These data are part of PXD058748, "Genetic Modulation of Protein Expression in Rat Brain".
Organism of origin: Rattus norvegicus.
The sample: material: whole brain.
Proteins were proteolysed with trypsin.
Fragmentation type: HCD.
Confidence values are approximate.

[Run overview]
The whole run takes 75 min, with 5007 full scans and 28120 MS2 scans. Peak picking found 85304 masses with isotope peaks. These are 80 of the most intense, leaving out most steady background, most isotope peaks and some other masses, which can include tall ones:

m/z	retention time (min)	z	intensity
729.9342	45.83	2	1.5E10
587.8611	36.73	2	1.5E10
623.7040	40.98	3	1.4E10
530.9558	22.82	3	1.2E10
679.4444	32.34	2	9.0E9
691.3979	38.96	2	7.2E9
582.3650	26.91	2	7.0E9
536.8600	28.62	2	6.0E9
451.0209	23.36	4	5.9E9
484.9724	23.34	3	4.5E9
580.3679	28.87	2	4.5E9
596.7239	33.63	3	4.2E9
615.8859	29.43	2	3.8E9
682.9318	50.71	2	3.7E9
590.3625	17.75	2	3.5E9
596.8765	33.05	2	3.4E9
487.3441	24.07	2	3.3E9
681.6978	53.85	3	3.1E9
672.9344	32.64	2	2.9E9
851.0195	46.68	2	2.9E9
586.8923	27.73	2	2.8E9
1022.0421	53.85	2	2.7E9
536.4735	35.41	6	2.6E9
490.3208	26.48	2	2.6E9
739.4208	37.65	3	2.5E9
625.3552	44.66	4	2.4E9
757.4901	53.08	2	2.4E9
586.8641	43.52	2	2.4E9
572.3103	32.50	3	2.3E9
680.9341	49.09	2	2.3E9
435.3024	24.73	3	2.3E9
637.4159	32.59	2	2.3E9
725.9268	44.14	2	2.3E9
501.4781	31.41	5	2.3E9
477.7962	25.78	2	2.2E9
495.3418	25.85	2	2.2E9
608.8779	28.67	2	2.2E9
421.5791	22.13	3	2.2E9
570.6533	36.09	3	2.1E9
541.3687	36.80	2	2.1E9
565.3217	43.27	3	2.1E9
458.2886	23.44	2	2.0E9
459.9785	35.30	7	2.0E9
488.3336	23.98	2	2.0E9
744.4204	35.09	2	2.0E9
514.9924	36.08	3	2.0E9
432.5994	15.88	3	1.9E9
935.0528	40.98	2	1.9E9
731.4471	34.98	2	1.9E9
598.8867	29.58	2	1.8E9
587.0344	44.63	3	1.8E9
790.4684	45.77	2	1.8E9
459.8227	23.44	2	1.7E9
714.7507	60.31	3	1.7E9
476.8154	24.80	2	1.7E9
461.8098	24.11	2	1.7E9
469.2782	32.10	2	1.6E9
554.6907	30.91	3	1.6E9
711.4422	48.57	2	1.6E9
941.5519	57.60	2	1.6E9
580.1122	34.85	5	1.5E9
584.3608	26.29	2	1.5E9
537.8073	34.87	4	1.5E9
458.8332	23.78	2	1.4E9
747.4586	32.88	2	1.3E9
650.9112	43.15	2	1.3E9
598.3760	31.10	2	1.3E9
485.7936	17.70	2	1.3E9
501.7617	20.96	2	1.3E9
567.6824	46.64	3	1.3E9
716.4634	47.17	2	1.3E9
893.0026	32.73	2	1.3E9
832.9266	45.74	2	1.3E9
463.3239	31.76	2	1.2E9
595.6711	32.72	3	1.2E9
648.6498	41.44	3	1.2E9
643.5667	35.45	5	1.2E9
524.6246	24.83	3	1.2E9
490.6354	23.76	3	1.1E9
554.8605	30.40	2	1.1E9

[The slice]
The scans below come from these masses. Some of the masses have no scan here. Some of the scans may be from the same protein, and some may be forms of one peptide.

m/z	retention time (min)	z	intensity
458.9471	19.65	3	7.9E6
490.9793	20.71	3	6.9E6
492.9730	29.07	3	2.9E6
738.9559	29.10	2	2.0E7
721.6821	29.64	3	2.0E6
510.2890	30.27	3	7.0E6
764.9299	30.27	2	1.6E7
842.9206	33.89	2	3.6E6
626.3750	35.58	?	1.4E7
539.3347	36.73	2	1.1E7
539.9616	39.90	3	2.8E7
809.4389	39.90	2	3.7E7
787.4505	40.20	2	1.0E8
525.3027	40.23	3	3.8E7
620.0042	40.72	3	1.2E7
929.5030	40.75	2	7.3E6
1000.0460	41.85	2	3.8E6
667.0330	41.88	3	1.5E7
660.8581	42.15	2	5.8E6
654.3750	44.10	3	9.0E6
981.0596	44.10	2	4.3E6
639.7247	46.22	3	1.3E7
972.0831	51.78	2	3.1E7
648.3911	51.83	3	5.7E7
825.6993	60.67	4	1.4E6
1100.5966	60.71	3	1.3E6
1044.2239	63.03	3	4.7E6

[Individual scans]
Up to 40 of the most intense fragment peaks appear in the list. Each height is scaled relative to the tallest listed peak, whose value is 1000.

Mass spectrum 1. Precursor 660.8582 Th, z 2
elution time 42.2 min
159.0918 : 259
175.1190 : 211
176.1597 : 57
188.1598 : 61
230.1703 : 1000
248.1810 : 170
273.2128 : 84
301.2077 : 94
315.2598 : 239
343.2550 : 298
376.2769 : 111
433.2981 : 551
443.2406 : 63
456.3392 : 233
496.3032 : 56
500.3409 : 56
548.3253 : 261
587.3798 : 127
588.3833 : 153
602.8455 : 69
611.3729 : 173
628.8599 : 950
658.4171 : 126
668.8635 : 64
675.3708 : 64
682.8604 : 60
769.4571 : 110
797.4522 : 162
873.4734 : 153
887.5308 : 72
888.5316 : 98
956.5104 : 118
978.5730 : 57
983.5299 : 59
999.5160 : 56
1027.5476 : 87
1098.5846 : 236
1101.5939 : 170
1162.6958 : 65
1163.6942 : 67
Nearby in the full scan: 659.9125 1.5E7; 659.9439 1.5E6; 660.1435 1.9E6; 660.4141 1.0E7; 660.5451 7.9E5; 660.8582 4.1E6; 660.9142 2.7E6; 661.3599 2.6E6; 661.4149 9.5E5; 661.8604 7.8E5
Possible peptides:
  (tmt)-AM(ox)GIGWWVR: good
What each peak is:
159.0918 : 259 Imm-W
175.1190 : 211 y1
176.1597 : 57 n/a
188.1598 : 61 n/a
230.1703 : 1000 intact tag
248.1810 : 170 n/a
273.2128 : 84 a1
301.2077 : 94 b1
315.2598 : 239 n/a
343.2550 : 298 n/a
376.2769 : 111 n/a
433.2981 : 551 n/a
443.2406 : 63 y3-NH3
456.3392 : 233 n/a
496.3032 : 56 n/a
500.3409 : 56 n/a
548.3253 : 261 n/a
587.3798 : 127 n/a
588.3833 : 153 n/a
602.8455 : 69 n/a
611.3729 : 173 b5-CH4SO
628.8599 : 950 precursor-CH4SO++
658.4171 : 126 n/a
668.8635 : 64 n/a
675.3708 : 64 b5
682.8604 : 60 n/a
769.4571 : 110 n/a
797.4522 : 162 b6-CH4SO
873.4734 : 153 y7
887.5308 : 72 n/a
888.5316 : 98 n/a
956.5104 : 118 y8-CH4SO
978.5730 : 57 n/a
983.5299 : 59 b7-CH4SO
999.5160 : 56 n/a
1027.5476 : 87 n/a
1098.5846 : 236 n/a
1101.5939 : 170 n/a
1162.6958 : 65 n/a
1163.6942 : 67 n/a

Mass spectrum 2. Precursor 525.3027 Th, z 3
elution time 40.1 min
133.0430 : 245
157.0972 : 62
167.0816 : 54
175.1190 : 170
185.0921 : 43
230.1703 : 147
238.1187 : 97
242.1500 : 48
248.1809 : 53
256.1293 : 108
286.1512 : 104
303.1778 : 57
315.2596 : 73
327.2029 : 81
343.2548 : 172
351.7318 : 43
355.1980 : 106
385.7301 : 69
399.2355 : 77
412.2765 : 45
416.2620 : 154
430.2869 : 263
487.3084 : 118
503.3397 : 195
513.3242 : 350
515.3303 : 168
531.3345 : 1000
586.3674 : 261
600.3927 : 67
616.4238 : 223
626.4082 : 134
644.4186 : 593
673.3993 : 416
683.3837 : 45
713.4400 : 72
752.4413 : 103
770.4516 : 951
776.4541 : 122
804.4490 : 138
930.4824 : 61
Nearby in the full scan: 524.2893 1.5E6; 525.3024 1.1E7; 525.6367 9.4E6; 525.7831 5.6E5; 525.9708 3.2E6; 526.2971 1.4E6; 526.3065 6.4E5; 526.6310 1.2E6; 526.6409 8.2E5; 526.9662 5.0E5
Possible peptides:
  (tmt)-LSTLC(cam)PSAVLQR: firm
What each peak is:
133.0430 : 245 Imm-C(cam)
157.0972 : 62 int(PS-CO)
167.0816 : 54 int(PS-H2O)
175.1190 : 170 y1
185.0921 : 43 int(PS)
230.1703 : 147 intact tag
238.1187 : 97 int(PSA-H2O)
242.1500 : 48 int(LQ)
248.1809 : 53 n/a
256.1293 : 108 int(PSA)
286.1512 : 104 y2-NH3
303.1778 : 57 y2
315.2596 : 73 a1
327.2029 : 81 n/a
343.2548 : 172 b1
351.7318 : 43 n/a
355.1980 : 106 int(PSAV)
385.7301 : 69 y7++
399.2355 : 77 y3-NH3
412.2765 : 45 b2-H2O
416.2620 : 154 y3
430.2869 : 263 b2
487.3084 : 118 n/a
503.3397 : 195 a3
513.3242 : 350 b3-H2O
515.3303 : 168 y4
531.3345 : 1000 b3
586.3674 : 261 y5
600.3927 : 67 n/a
616.4238 : 223 a4
626.4082 : 134 b4-H2O
644.4186 : 593 b4
673.3993 : 416 y6
683.3837 : 45 n/a
713.4400 : 72 n/a
752.4413 : 103 y7-H2O
770.4516 : 951 y7
776.4541 : 122 a5
804.4490 : 138 b5
930.4824 : 61 y8

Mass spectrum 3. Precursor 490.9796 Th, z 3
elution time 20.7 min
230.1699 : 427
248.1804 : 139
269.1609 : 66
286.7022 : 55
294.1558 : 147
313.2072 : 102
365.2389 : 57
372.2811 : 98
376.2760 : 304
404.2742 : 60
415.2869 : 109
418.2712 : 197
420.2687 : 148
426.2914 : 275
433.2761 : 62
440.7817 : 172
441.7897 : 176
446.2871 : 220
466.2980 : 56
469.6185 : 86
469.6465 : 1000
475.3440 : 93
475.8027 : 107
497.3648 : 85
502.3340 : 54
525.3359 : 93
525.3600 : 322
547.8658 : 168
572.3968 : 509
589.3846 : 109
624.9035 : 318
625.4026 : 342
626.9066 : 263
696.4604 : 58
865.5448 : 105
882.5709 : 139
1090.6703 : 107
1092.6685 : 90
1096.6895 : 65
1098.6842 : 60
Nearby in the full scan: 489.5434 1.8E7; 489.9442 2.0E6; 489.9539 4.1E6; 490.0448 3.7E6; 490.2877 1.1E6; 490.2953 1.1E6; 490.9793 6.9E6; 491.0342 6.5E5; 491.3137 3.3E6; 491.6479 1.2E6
Possible peptides:
  (tmt)-M(ox)LVPGRPVK(tmt): firm
What each peak is:
230.1699 : 427 intact tag
248.1804 : 139 n/a
269.1609 : 66 n/a
286.7022 : 55 y3++
294.1558 : 147 n/a
313.2072 : 102 n/a
365.2389 : 57 n/a
372.2811 : 98 n/a
376.2760 : 304 y1
404.2742 : 60 n/a
415.2869 : 109 n/a
418.2712 : 197 n/a
420.2687 : 148 n/a
426.2914 : 275 b2-CH4SO
433.2761 : 62 y6-NH3++
440.7817 : 172 n/a
441.7897 : 176 y6++
446.2871 : 220 n/a
466.2980 : 56 n/a
469.6185 : 86 n/a
469.6465 : 1000 precursor-CH4SO+++
475.3440 : 93 y2
475.8027 : 107 n/a
497.3648 : 85 n/a
502.3340 : 54 n/a
525.3359 : 93 n/a
525.3600 : 322 b3-CH4SO
547.8658 : 168 y8++
572.3968 : 509 y3
589.3846 : 109 n/a
624.9035 : 318 n/a
625.4026 : 342 n/a
626.9066 : 263 n/a
696.4604 : 58 n/a
865.5448 : 105 y6-NH3
882.5709 : 139 y6
1090.6703 : 107 n/a
1092.6685 : 90 n/a
1096.6895 : 65 n/a
1098.6842 : 60 n/a

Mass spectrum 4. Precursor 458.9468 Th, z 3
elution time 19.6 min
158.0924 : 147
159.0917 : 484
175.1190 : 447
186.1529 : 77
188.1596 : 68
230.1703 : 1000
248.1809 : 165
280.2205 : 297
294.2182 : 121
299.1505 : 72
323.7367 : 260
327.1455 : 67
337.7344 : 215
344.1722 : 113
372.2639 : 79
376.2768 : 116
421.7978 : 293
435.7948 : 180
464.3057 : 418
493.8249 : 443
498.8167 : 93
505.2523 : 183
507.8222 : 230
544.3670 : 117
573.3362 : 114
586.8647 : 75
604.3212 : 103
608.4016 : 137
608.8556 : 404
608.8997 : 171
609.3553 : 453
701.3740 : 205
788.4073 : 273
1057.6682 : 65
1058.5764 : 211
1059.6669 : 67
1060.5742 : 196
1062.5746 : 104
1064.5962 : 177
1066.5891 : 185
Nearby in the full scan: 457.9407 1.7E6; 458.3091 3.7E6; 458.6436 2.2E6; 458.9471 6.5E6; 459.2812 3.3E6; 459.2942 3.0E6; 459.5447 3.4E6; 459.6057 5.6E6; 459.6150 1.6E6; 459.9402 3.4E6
Possible peptides:
  (tmt)-K(tmt)SPVGSWR: firm
What each peak is:
158.0924 : 147 y1-NH3
159.0917 : 484 Imm-W
175.1190 : 447 y1
186.1529 : 77 n/a
188.1596 : 68 n/a
230.1703 : 1000 intact tag
248.1809 : 165 n/a
280.2205 : 297 n/a
294.2182 : 121 b1++
299.1505 : 72 n/a
323.7367 : 260 n/a
327.1455 : 67 n/a
337.7344 : 215 b2++
344.1722 : 113 y2-NH3
372.2639 : 79 n/a
376.2768 : 116 n/a
421.7978 : 293 n/a
435.7948 : 180 b4++
464.3057 : 418 b5++
493.8249 : 443 n/a
498.8167 : 93 b6-H2O++
505.2523 : 183 y4
507.8222 : 230 b6++
544.3670 : 117 n/a
573.3362 : 114 n/a
586.8647 : 75 n/a
604.3212 : 103 y5
608.4016 : 137 n/a
608.8556 : 404 n/a
608.8997 : 171 n/a
609.3553 : 453 n/a
701.3740 : 205 y6
788.4073 : 273 y7
1057.6682 : 65 n/a
1058.5764 : 211 n/a
1059.6669 : 67 n/a
1060.5742 : 196 n/a
1062.5746 : 104 n/a
1064.5962 : 177 n/a
1066.5891 : 185 n/a

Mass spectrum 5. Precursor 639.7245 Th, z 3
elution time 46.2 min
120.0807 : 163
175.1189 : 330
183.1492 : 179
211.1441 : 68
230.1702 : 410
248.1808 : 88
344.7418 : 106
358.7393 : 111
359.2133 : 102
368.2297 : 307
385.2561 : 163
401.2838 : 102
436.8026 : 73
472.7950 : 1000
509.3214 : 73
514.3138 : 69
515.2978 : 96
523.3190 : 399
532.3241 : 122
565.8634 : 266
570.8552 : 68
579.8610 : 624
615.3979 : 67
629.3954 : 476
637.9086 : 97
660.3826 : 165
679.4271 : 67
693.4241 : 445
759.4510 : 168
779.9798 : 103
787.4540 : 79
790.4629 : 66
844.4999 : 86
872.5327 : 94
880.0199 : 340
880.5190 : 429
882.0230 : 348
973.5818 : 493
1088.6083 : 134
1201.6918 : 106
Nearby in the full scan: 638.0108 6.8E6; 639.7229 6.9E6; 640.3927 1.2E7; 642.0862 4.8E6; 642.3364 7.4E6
Possible peptides:
  (tmt)-EK(tmt)LDTLVQFPIR: firm
What each peak is:
120.0807 : 163 Imm-F
175.1189 : 330 y1
183.1492 : 179 int(PI-CO)
211.1441 : 68 int(PI)
230.1702 : 410 intact tag
248.1808 : 88 n/a
344.7418 : 106 n/a
358.7393 : 111 b2++
359.2133 : 102 b1
368.2297 : 307 y3-NH3
385.2561 : 163 y3
401.2838 : 102 n/a
436.8026 : 73 n/a
472.7950 : 1000 b4++
509.3214 : 73 n/a
514.3138 : 69 b5-H2O++
515.2978 : 96 y4-NH3
523.3190 : 399 b5++
532.3241 : 122 y4
565.8634 : 266 n/a
570.8552 : 68 b6-H2O++
579.8610 : 624 b6++
615.3979 : 67 n/a
629.3954 : 476 b7++
637.9086 : 97 n/a
660.3826 : 165 y5
679.4271 : 67 n/a
693.4241 : 445 b8++
759.4510 : 168 y6
779.9798 : 103 y11++
787.4540 : 79 n/a
790.4629 : 66 n/a
844.4999 : 86 n/a
872.5327 : 94 y7
880.0199 : 340 n/a
880.5190 : 429 n/a
882.0230 : 348 n/a
973.5818 : 493 y8
1088.6083 : 134 y9
1201.6918 : 106 y10

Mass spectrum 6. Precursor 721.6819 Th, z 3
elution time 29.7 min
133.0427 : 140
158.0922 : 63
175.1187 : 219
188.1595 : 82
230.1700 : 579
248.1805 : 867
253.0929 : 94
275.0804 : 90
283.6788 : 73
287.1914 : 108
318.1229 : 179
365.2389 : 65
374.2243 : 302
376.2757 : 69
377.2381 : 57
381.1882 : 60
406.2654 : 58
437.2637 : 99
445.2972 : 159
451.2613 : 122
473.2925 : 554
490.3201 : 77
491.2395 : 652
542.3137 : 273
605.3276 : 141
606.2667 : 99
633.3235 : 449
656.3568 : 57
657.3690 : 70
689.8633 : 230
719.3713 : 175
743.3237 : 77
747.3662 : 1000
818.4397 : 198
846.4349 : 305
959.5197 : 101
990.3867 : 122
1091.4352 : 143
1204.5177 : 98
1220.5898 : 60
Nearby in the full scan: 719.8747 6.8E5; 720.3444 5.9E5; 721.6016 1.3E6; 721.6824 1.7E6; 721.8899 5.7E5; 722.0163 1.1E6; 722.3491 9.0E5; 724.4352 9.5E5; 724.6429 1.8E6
Possible peptides:
  (tmt)-GSVC(cam)NVLLTSC(cam)HDGVC(cam)R: firm
What each peak is:
133.0427 : 140 Imm-C(cam)
158.0922 : 63 y1-NH3
175.1187 : 219 y1
188.1595 : 82 n/a
230.1700 : 579 intact tag
248.1805 : 867 n/a
253.0929 : 94 int(HD)
275.0804 : 90 int(C(cam)N)
283.6788 : 73 n/a
287.1914 : 108 b1
318.1229 : 179 y2-NH3
365.2389 : 65 n/a
374.2243 : 302 b2
376.2757 : 69 n/a
377.2381 : 57 n/a
381.1882 : 60 n/a
406.2654 : 58 n/a
437.2637 : 99 n/a
445.2972 : 159 a3
451.2613 : 122 n/a
473.2925 : 554 b3
490.3201 : 77 n/a
491.2395 : 652 y4
542.3137 : 273 n/a
605.3276 : 141 a4
606.2667 : 99 y5
633.3235 : 449 b4
656.3568 : 57 n/a
657.3690 : 70 n/a
689.8633 : 230 n/a
719.3713 : 175 a5
743.3237 : 77 y6
747.3662 : 1000 b5
818.4397 : 198 a6
846.4349 : 305 b6
959.5197 : 101 b7
990.3867 : 122 y8
1091.4352 : 143 y9
1204.5177 : 98 y10
1220.5898 : 60 n/a

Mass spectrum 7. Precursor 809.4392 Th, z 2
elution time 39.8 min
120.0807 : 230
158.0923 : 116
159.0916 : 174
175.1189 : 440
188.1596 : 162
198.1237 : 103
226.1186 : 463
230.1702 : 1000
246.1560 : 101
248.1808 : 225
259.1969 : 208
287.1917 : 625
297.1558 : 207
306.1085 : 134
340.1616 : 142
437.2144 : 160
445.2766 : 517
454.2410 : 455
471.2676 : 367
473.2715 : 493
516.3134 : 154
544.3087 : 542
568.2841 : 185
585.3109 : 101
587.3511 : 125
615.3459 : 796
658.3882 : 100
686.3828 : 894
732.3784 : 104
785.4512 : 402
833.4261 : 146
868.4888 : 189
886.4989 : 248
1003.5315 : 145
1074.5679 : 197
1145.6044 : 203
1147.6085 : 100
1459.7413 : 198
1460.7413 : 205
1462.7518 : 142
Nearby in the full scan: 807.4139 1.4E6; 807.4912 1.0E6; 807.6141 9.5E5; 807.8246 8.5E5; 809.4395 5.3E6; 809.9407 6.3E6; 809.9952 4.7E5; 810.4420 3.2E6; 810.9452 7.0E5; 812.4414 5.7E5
Possible peptides:
  (tmt)-GWAAAVTFNPQAR: firm
What each peak is:
120.0807 : 230 Imm-F
158.0923 : 116 y1-NH3
159.0916 : 174 Imm-W
175.1189 : 440 y1
188.1596 : 162 n/a
198.1237 : 103 int(PQ-CO)
226.1186 : 463 int(PQ)
230.1702 : 1000 intact tag
246.1560 : 101 y2
248.1808 : 225 n/a
259.1969 : 208 a1
287.1917 : 625 b1
297.1558 : 207 int(PQA)
306.1085 : 134 n/a
340.1616 : 142 int(NPQ)
437.2144 : 160 n/a
445.2766 : 517 a2
454.2410 : 455 y4-NH3
471.2676 : 367 y4
473.2715 : 493 b2
516.3134 : 154 a3
544.3087 : 542 b3
568.2841 : 185 y5-NH3
585.3109 : 101 y5
587.3511 : 125 a4
615.3459 : 796 b4
658.3882 : 100 a5
686.3828 : 894 b5
732.3784 : 104 y6
785.4512 : 402 b6
833.4261 : 146 y7
868.4888 : 189 b7-H2O
886.4989 : 248 b7
1003.5315 : 145 y9
1074.5679 : 197 y10
1145.6044 : 203 y11
1147.6085 : 100 b9
1459.7413 : 198 n/a
1460.7413 : 205 n/a
1462.7518 : 142 n/a

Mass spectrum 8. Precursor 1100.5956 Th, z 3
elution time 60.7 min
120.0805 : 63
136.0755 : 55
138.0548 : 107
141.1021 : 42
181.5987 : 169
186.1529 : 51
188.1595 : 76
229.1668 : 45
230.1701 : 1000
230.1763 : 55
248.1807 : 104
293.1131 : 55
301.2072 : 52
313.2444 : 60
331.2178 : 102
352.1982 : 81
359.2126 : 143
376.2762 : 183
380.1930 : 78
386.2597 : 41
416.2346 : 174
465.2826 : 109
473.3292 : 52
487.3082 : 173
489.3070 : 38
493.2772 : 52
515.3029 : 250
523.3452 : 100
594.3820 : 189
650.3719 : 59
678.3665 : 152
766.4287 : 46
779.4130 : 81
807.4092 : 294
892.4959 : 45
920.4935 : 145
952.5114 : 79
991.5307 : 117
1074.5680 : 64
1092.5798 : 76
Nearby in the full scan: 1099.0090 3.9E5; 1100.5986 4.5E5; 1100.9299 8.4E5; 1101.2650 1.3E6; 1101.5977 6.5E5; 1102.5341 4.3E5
Possible peptides:
  (tmt)-EGVYELATFQMK(tmt)PGGPALWGDAFK(tmt): firm
What each peak is:
120.0805 : 63 Imm-F
136.0755 : 55 Imm-Y
138.0548 : 107 n/a
141.1021 : 42 n/a
181.5987 : 169 n/a
186.1529 : 51 n/a
188.1595 : 76 n/a
229.1668 : 45 n/a
230.1701 : 1000 intact tag
230.1763 : 55 n/a
248.1807 : 104 n/a
293.1131 : 55 int(YE)
301.2072 : 52 n/a
313.2444 : 60 n/a
331.2178 : 102 a1
352.1982 : 81 n/a
359.2126 : 143 b1
376.2762 : 183 y1
380.1930 : 78 int(PGGPA)
386.2597 : 41 n/a
416.2346 : 174 b2
465.2826 : 109 n/a
473.3292 : 52 n/a
487.3082 : 173 a3
489.3070 : 38 int(MK(tmt))
493.2772 : 52 int(PGGPAL)
515.3029 : 250 b3
523.3452 : 100 y2
594.3820 : 189 y3
650.3719 : 59 a4
678.3665 : 152 b4
766.4287 : 46 y5
779.4130 : 81 a5
807.4092 : 294 b5
892.4959 : 45 a6
920.4935 : 145 b6
952.5114 : 79 y6
991.5307 : 117 b7
1074.5680 : 64 b8-H2O
1092.5798 : 76 b8

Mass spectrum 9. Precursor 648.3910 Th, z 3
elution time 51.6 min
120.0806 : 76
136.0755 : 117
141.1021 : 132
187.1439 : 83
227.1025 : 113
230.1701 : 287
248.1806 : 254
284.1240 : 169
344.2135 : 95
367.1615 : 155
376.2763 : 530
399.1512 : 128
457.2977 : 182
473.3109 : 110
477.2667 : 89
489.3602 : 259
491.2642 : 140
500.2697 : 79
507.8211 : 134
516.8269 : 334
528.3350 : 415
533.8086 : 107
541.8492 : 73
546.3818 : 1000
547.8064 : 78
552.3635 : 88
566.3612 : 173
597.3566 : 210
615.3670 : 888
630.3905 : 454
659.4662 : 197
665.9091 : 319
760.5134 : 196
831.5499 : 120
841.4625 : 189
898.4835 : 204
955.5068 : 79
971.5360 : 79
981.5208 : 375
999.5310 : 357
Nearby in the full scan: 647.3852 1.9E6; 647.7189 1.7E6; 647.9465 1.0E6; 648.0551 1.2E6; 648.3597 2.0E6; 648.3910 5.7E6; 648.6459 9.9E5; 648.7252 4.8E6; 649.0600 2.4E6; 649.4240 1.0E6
Possible peptides:
  (tmt)-NLASPEGTLATLGLK(tmt): firm
What each peak is:
120.0806 : 76 n/a
136.0755 : 117 n/a
141.1021 : 132 n/a
187.1439 : 83 n/a
227.1025 : 113 int(PE)
230.1701 : 287 intact tag
248.1806 : 254 n/a
284.1240 : 169 int(PEG)
344.2135 : 95 b1
367.1615 : 155 n/a
376.2763 : 530 y1
399.1512 : 128 n/a
457.2977 : 182 b2
473.3109 : 110 n/a
477.2667 : 89 n/a
489.3602 : 259 y2
491.2642 : 140 n/a
500.2697 : 79 n/a
507.8211 : 134 n/a
516.8269 : 334 n/a
528.3350 : 415 b3
533.8086 : 107 n/a
541.8492 : 73 n/a
546.3818 : 1000 y3
547.8064 : 78 n/a
552.3635 : 88 n/a
566.3612 : 173 n/a
597.3566 : 210 b4-H2O
615.3670 : 888 b4
630.3905 : 454 n/a
659.4662 : 197 y4
665.9091 : 319 n/a
760.5134 : 196 y5
831.5499 : 120 y6
841.4625 : 189 b6
898.4835 : 204 b7
955.5068 : 79 n/a
971.5360 : 79 a8
981.5208 : 375 b8-H2O
999.5310 : 357 b8

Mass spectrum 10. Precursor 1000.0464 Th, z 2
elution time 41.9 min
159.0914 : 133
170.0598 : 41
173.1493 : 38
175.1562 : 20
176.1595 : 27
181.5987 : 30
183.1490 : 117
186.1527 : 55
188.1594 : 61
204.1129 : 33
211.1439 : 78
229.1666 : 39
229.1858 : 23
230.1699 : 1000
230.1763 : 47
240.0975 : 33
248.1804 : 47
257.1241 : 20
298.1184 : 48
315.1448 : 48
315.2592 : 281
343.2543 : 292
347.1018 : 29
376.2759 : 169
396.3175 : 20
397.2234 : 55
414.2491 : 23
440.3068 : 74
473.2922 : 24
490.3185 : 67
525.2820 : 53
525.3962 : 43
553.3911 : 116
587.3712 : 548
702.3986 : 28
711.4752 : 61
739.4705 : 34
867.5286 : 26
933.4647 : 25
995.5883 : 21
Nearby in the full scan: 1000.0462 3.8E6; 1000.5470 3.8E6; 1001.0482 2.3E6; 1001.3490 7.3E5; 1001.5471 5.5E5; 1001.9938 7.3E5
Possible peptides:
  (tmt)-LPLWQQAC(cam)ADPNK(tmt): firm
What each peak is:
159.0914 : 133 Imm-W
170.0598 : 41 n/a
173.1493 : 38 n/a
175.1562 : 20 n/a
176.1595 : 27 n/a
181.5987 : 30 n/a
183.1490 : 117 int(PL-CO)
186.1527 : 55 n/a
188.1594 : 61 n/a
204.1129 : 33 n/a
211.1439 : 78 int(PL)
229.1666 : 39 n/a
229.1858 : 23 n/a
230.1699 : 1000 intact tag
230.1763 : 47 n/a
240.0975 : 33 n/a
248.1804 : 47 n/a
257.1241 : 20 int(QQ)
298.1184 : 48 n/a
315.1448 : 48 int(WQ)
315.2592 : 281 a1
343.2543 : 292 b1
347.1018 : 29 int(C(cam)AD)
376.2759 : 169 y1
396.3175 : 20 n/a
397.2234 : 55 int(PLW)
414.2491 : 23 n/a
440.3068 : 74 b2
473.2922 : 24 y2-NH3
490.3185 : 67 y2
525.2820 : 53 int(PLWQ)
525.3962 : 43 a3
553.3911 : 116 b3
587.3712 : 548 y3
702.3986 : 28 y4
711.4752 : 61 a4
739.4705 : 34 b4
867.5286 : 26 b5
933.4647 : 25 y6
995.5883 : 21 b6

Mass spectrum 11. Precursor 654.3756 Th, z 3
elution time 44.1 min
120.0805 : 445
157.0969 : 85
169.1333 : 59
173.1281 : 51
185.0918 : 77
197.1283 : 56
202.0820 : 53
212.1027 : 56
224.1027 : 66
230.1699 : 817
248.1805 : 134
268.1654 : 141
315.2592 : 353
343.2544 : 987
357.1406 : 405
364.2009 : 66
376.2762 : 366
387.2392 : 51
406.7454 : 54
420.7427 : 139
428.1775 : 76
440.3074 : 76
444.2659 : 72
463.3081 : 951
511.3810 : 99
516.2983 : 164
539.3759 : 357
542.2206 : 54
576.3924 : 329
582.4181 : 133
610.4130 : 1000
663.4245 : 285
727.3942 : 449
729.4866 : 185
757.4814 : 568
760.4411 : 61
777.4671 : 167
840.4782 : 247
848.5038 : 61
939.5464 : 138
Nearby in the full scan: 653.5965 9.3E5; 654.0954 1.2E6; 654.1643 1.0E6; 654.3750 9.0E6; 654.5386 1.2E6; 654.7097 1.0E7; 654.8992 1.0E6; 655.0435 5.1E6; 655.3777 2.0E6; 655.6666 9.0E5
Possible peptides:
  (tmt)-IPVAFPSGDANSLSK(tmt): firm
What each peak is:
120.0805 : 445 Imm-F
157.0969 : 85 int(PS-CO)
169.1333 : 59 int(PV-CO)
173.1281 : 51 n/a
185.0918 : 77 int(PS)
197.1283 : 56 int(PV)
202.0820 : 53 int(NS)
212.1027 : 56 n/a
224.1027 : 66 n/a
230.1699 : 817 intact tag
248.1805 : 134 n/a
268.1654 : 141 int(PVA)
315.2592 : 353 a1
343.2544 : 987 b1
357.1406 : 405 int(PSGD)
364.2009 : 66 n/a
376.2762 : 366 y1
387.2392 : 51 n/a
406.7454 : 54 n/a
420.7427 : 139 n/a
428.1775 : 76 int(PSGDA)
440.3074 : 76 b2
444.2659 : 72 n/a
463.3081 : 951 y2
511.3810 : 99 a3
516.2983 : 164 n/a
539.3759 : 357 b3
542.2206 : 54 int(PSGDAN)
576.3924 : 329 y3
582.4181 : 133 a4
610.4130 : 1000 b4
663.4245 : 285 y4
727.3942 : 449 n/a
729.4866 : 185 a5
757.4814 : 568 b5
760.4411 : 61 y5-NH3
777.4671 : 167 y5
840.4782 : 247 n/a
848.5038 : 61 y6
939.5464 : 138 n/a

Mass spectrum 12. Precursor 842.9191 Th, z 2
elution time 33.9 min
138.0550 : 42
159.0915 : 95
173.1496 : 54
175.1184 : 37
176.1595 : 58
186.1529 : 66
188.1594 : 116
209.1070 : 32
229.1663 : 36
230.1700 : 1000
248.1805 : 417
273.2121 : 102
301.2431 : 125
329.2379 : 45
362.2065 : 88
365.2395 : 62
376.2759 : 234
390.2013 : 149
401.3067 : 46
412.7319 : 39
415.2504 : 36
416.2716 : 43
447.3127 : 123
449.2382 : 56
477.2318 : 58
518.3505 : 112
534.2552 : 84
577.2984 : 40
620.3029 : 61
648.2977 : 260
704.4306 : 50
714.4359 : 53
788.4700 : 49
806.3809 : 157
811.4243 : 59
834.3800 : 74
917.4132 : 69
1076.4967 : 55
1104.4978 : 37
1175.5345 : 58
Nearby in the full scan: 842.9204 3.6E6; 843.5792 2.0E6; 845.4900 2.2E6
Possible peptides:
  (tmt)-C(cam)SGNWM(ox)WAAK(tmt): firm
What each peak is:
138.0550 : 42 n/a
159.0915 : 95 Imm-W
173.1496 : 54 n/a
175.1184 : 37 n/a
176.1595 : 58 n/a
186.1529 : 66 n/a
188.1594 : 116 n/a
209.1070 : 32 n/a
229.1663 : 36 n/a
230.1700 : 1000 intact tag
248.1805 : 417 n/a
273.2121 : 102 n/a
301.2431 : 125 n/a
329.2379 : 45 n/a
362.2065 : 88 a1
365.2395 : 62 n/a
376.2759 : 234 y1
390.2013 : 149 b1
401.3067 : 46 n/a
412.7319 : 39 n/a
415.2504 : 36 n/a
416.2716 : 43 n/a
447.3127 : 123 y2
449.2382 : 56 a2
477.2318 : 58 b2
518.3505 : 112 y3
534.2552 : 84 b3
577.2984 : 40 n/a
620.3029 : 61 a4
648.2977 : 260 b4
704.4306 : 50 y4
714.4359 : 53 n/a
788.4700 : 49 n/a
806.3809 : 157 a5
811.4243 : 59 n/a
834.3800 : 74 b5
917.4132 : 69 b6-CH4SO
1076.4967 : 55 n/a
1104.4978 : 37 n/a
1175.5345 : 58 n/a

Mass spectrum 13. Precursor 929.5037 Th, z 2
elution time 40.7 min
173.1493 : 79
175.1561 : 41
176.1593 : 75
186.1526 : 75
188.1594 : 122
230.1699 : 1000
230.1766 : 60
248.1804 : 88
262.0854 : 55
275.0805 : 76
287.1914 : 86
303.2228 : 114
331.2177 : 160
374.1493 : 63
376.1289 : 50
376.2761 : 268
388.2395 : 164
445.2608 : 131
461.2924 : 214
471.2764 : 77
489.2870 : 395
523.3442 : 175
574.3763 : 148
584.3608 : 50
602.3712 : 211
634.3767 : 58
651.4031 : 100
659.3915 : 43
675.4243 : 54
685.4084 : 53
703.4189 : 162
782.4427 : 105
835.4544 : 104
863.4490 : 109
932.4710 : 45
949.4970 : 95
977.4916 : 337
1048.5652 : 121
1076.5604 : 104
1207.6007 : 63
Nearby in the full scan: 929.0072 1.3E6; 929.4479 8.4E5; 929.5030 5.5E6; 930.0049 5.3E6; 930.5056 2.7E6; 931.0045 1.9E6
Possible peptides:
  (tmt)-TGTLTC(cam)NVMQFK(tmt): firm
What each peak is:
173.1493 : 79 n/a
175.1561 : 41 n/a
176.1593 : 75 n/a
186.1526 : 75 n/a
188.1594 : 122 n/a
230.1699 : 1000 intact tag
230.1766 : 60 n/a
248.1804 : 88 n/a
262.0854 : 55 int(TC(cam))
275.0805 : 76 int(C(cam)N)
287.1914 : 86 n/a
303.2228 : 114 a1
331.2177 : 160 b1
374.1493 : 63 int(C(cam)NV)
376.1289 : 50 int(TC(cam)N)
376.2761 : 268 y1
388.2395 : 164 b2
445.2608 : 131 n/a
461.2924 : 214 a3
471.2764 : 77 b3-H2O
489.2870 : 395 b3
523.3442 : 175 y2
574.3763 : 148 a4
584.3608 : 50 b4-H2O
602.3712 : 211 b4
634.3767 : 58 y3-NH3
651.4031 : 100 y3
659.3915 : 43 n/a
675.4243 : 54 a5
685.4084 : 53 b5-H2O
703.4189 : 162 b5
782.4427 : 105 y4
835.4544 : 104 a6
863.4490 : 109 b6
932.4710 : 45 n/a
949.4970 : 95 a7
977.4916 : 337 b7
1048.5652 : 121 a8
1076.5604 : 104 b8
1207.6007 : 63 b9

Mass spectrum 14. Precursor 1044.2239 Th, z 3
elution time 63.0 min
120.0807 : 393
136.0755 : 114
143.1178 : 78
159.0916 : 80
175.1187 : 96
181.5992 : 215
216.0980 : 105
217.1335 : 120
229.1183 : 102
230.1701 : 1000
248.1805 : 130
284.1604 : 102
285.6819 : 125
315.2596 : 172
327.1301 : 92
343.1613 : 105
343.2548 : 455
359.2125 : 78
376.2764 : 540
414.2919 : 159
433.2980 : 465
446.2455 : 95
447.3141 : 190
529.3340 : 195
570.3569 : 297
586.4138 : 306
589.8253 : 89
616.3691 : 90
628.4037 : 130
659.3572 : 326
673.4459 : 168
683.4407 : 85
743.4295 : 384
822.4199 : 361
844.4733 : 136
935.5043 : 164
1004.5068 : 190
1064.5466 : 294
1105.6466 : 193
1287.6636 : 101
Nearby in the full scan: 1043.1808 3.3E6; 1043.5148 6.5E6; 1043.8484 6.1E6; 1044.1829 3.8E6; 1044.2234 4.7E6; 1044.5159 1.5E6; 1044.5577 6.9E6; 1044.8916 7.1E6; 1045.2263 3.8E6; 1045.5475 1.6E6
Possible peptides:
  (tmt)-ESVNYLESQQNMFLIPTSFSPLK(tmt): good
What each peak is:
120.0807 : 393 Imm-F
136.0755 : 114 Imm-Y
143.1178 : 78 n/a
159.0916 : 80 n/a
175.1187 : 96 n/a
181.5992 : 215 n/a
216.0980 : 105 n/a
217.1335 : 120 n/a
229.1183 : 102 n/a
230.1701 : 1000 intact tag
248.1805 : 130 n/a
284.1604 : 102 n/a
285.6819 : 125 n/a
315.2596 : 172 n/a
327.1301 : 92 n/a
343.1613 : 105 n/a
343.2548 : 455 n/a
359.2125 : 78 b1
376.2764 : 540 y1
414.2919 : 159 n/a
433.2980 : 465 n/a
446.2455 : 95 b2
447.3141 : 190 n/a
529.3340 : 195 n/a
570.3569 : 297 n/a
586.4138 : 306 y3
589.8253 : 89 n/a
616.3691 : 90 n/a
628.4037 : 130 n/a
659.3572 : 326 b4
673.4459 : 168 y4
683.4407 : 85 n/a
743.4295 : 384 n/a
822.4199 : 361 b5
844.4733 : 136 n/a
935.5043 : 164 b6
1004.5068 : 190 n/a
1064.5466 : 294 b7
1105.6466 : 193 y8
1287.6636 : 101 n/a

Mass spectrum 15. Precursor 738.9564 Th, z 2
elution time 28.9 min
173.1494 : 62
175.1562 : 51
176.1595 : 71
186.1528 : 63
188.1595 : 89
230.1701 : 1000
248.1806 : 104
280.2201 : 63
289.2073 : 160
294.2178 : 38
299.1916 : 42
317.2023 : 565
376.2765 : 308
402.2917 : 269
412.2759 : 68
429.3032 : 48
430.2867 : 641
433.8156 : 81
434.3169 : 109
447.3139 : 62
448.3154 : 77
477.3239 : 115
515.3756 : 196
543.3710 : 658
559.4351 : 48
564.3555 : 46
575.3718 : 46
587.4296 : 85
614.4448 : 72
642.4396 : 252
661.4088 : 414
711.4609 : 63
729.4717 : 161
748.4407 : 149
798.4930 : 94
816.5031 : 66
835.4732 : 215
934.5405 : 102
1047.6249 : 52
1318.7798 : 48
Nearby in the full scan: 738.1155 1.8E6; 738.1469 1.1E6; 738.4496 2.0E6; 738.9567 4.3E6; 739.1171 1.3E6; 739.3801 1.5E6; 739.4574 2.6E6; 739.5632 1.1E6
Possible peptides:
  (tmt)-SLLVSSPSTK(tmt): firm
What each peak is:
173.1494 : 62 n/a
175.1562 : 51 n/a
176.1595 : 71 n/a
186.1528 : 63 n/a
188.1595 : 89 n/a
230.1701 : 1000 intact tag
248.1806 : 104 n/a
280.2201 : 63 n/a
289.2073 : 160 a1
294.2178 : 38 n/a
299.1916 : 42 n/a
317.2023 : 565 b1
376.2765 : 308 y1
402.2917 : 269 a2
412.2759 : 68 b2-H2O
429.3032 : 48 n/a
430.2867 : 641 b2
433.8156 : 81 n/a
434.3169 : 109 n/a
447.3139 : 62 n/a
448.3154 : 77 n/a
477.3239 : 115 y2
515.3756 : 196 a3
543.3710 : 658 b3
559.4351 : 48 n/a
564.3555 : 46 y3
575.3718 : 46 n/a
587.4296 : 85 n/a
614.4448 : 72 a4
642.4396 : 252 b4
661.4088 : 414 y4
711.4609 : 63 b5-H2O
729.4717 : 161 b5
748.4407 : 149 y5
798.4930 : 94 b6-H2O
816.5031 : 66 b6
835.4732 : 215 y6
934.5405 : 102 y7
1047.6249 : 52 y8
1318.7798 : 48 n/a

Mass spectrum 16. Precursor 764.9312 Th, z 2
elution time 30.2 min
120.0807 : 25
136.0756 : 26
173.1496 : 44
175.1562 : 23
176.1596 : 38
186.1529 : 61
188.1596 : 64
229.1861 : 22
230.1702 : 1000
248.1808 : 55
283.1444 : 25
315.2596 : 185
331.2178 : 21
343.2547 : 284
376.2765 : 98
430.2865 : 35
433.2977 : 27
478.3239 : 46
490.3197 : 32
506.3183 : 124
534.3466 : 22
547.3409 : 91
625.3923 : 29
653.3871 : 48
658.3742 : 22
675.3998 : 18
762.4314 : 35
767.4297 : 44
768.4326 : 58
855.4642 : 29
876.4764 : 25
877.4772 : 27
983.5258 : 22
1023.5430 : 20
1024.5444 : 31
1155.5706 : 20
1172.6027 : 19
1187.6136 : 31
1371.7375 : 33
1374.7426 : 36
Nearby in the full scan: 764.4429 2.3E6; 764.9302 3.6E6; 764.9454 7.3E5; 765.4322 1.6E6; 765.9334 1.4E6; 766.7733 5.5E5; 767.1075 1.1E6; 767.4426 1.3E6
Possible peptides:
  (tmt)-LYFNSQGNK(tmt): firm
What each peak is:
120.0807 : 25 Imm-F
136.0756 : 26 Imm-Y
173.1496 : 44 n/a
175.1562 : 23 n/a
176.1596 : 38 n/a
186.1529 : 61 n/a
188.1596 : 64 n/a
229.1861 : 22 n/a
230.1702 : 1000 intact tag
248.1808 : 55 n/a
283.1444 : 25 n/a
315.2596 : 185 a1
331.2178 : 21 n/a
343.2547 : 284 b1
376.2765 : 98 y1
430.2865 : 35 n/a
433.2977 : 27 n/a
478.3239 : 46 a2
490.3197 : 32 y2
506.3183 : 124 b2
534.3466 : 22 n/a
547.3409 : 91 y3
625.3923 : 29 a3
653.3871 : 48 b3
658.3742 : 22 y4-NH3
675.3998 : 18 y4
762.4314 : 35 y5
767.4297 : 44 b4
768.4326 : 58 n/a
855.4642 : 29 n/a
876.4764 : 25 y6
877.4772 : 27 y6 M+1
983.5258 : 22 n/a
1023.5430 : 20 y7
1024.5444 : 31 n/a
1155.5706 : 20 n/a
1172.6027 : 19 n/a
1187.6136 : 31 n/a
1371.7375 : 33 n/a
1374.7426 : 36 n/a

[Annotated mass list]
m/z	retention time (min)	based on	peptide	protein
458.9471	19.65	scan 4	(tmt)-K(tmt)SPVGSWR	Arhgap32
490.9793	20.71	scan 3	(tmt)-M(ox)LVPGRPVK(tmt)	Dmxl2
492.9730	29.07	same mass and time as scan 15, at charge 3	(tmt)-SLLVSSPSTK(tmt)	Arhgap32
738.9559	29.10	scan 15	(tmt)-SLLVSSPSTK(tmt)	Arhgap32
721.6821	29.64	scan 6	(tmt)-GSVC(cam)NVLLTSC(cam)HDGVC(cam)R	Dmxl2
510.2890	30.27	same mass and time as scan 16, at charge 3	(tmt)-LYFNSQGNK(tmt)	Dmxl2
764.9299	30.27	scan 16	(tmt)-LYFNSQGNK(tmt)	Dmxl2
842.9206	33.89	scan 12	(tmt)-C(cam)SGNWM(ox)WAAK(tmt)	Pfas
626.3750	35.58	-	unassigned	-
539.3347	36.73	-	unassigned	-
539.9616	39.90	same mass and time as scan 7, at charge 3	(tmt)-GWAAAVTFNPQAR	Pfas
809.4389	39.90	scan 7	(tmt)-GWAAAVTFNPQAR	Pfas
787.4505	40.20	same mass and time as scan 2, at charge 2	(tmt)-LSTLC(cam)PSAVLQR	Cand1
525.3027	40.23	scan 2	(tmt)-LSTLC(cam)PSAVLQR	Cand1
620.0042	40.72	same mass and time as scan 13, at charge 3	(tmt)-TGTLTC(cam)NVMQFK(tmt)	Atp8a1
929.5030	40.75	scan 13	(tmt)-TGTLTC(cam)NVMQFK(tmt)	Atp8a1
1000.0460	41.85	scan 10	(tmt)-LPLWQQAC(cam)ADPNK(tmt)	Baiap2
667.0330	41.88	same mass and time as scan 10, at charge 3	(tmt)-LPLWQQAC(cam)ADPNK(tmt)	Baiap2
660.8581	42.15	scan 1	(tmt)-AM(ox)GIGWWVR	Dmxl2
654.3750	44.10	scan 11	(tmt)-IPVAFPSGDANSLSK(tmt)	Dmxl2
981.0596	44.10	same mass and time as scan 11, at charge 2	(tmt)-IPVAFPSGDANSLSK(tmt)	Dmxl2
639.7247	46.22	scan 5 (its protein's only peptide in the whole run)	(tmt)-EK(tmt)LDTLVQFPIR	Usp11 (rests on one peptide)
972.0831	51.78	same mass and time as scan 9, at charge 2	(tmt)-NLASPEGTLATLGLK(tmt)	Dmxl2
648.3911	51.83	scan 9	(tmt)-NLASPEGTLATLGLK(tmt)	Dmxl2
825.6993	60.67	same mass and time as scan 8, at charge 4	(tmt)-EGVYELATFQMK(tmt)PGGPALWGDAFK(tmt)	Nipsnap3b
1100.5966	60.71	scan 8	(tmt)-EGVYELATFQMK(tmt)PGGPALWGDAFK(tmt)	Nipsnap3b
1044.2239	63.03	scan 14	(tmt)-ESVNYLESQQNMFLIPTSFSPLK(tmt)	Nipsnap3b

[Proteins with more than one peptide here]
- Scans 1, 3, 6, 9, 11 and 16: 6 peptides of Dmx-like 2 (Dmxl2, F1M3W5). These scans cover residues 250-266, 546-560, 1633-1641, 1855-1869, 2421-2429 and 2832-2840 of its 3056 residues.
- Scans 4 and 15: 2 peptides of Rho GTPase activating protein 32 (Arhgap32, A0ABK0LN08). These scans cover residues 612-621 and 679-686 of its 2112 residues.
- Scans 7 and 12: 2 peptides of Phosphoribosylformylglycinamidine synthase (Pfas, D4AB17). These scans cover residues 763-772 and 1127-1139 of its 1337 residues.
- Scans 8 and 14: 2 peptides of Nipsnap homolog 3A (C. elegans) (Nipsnap3b, A0A8I6G695). These scans cover residues 172-195 and 254-276 of its 276 residues.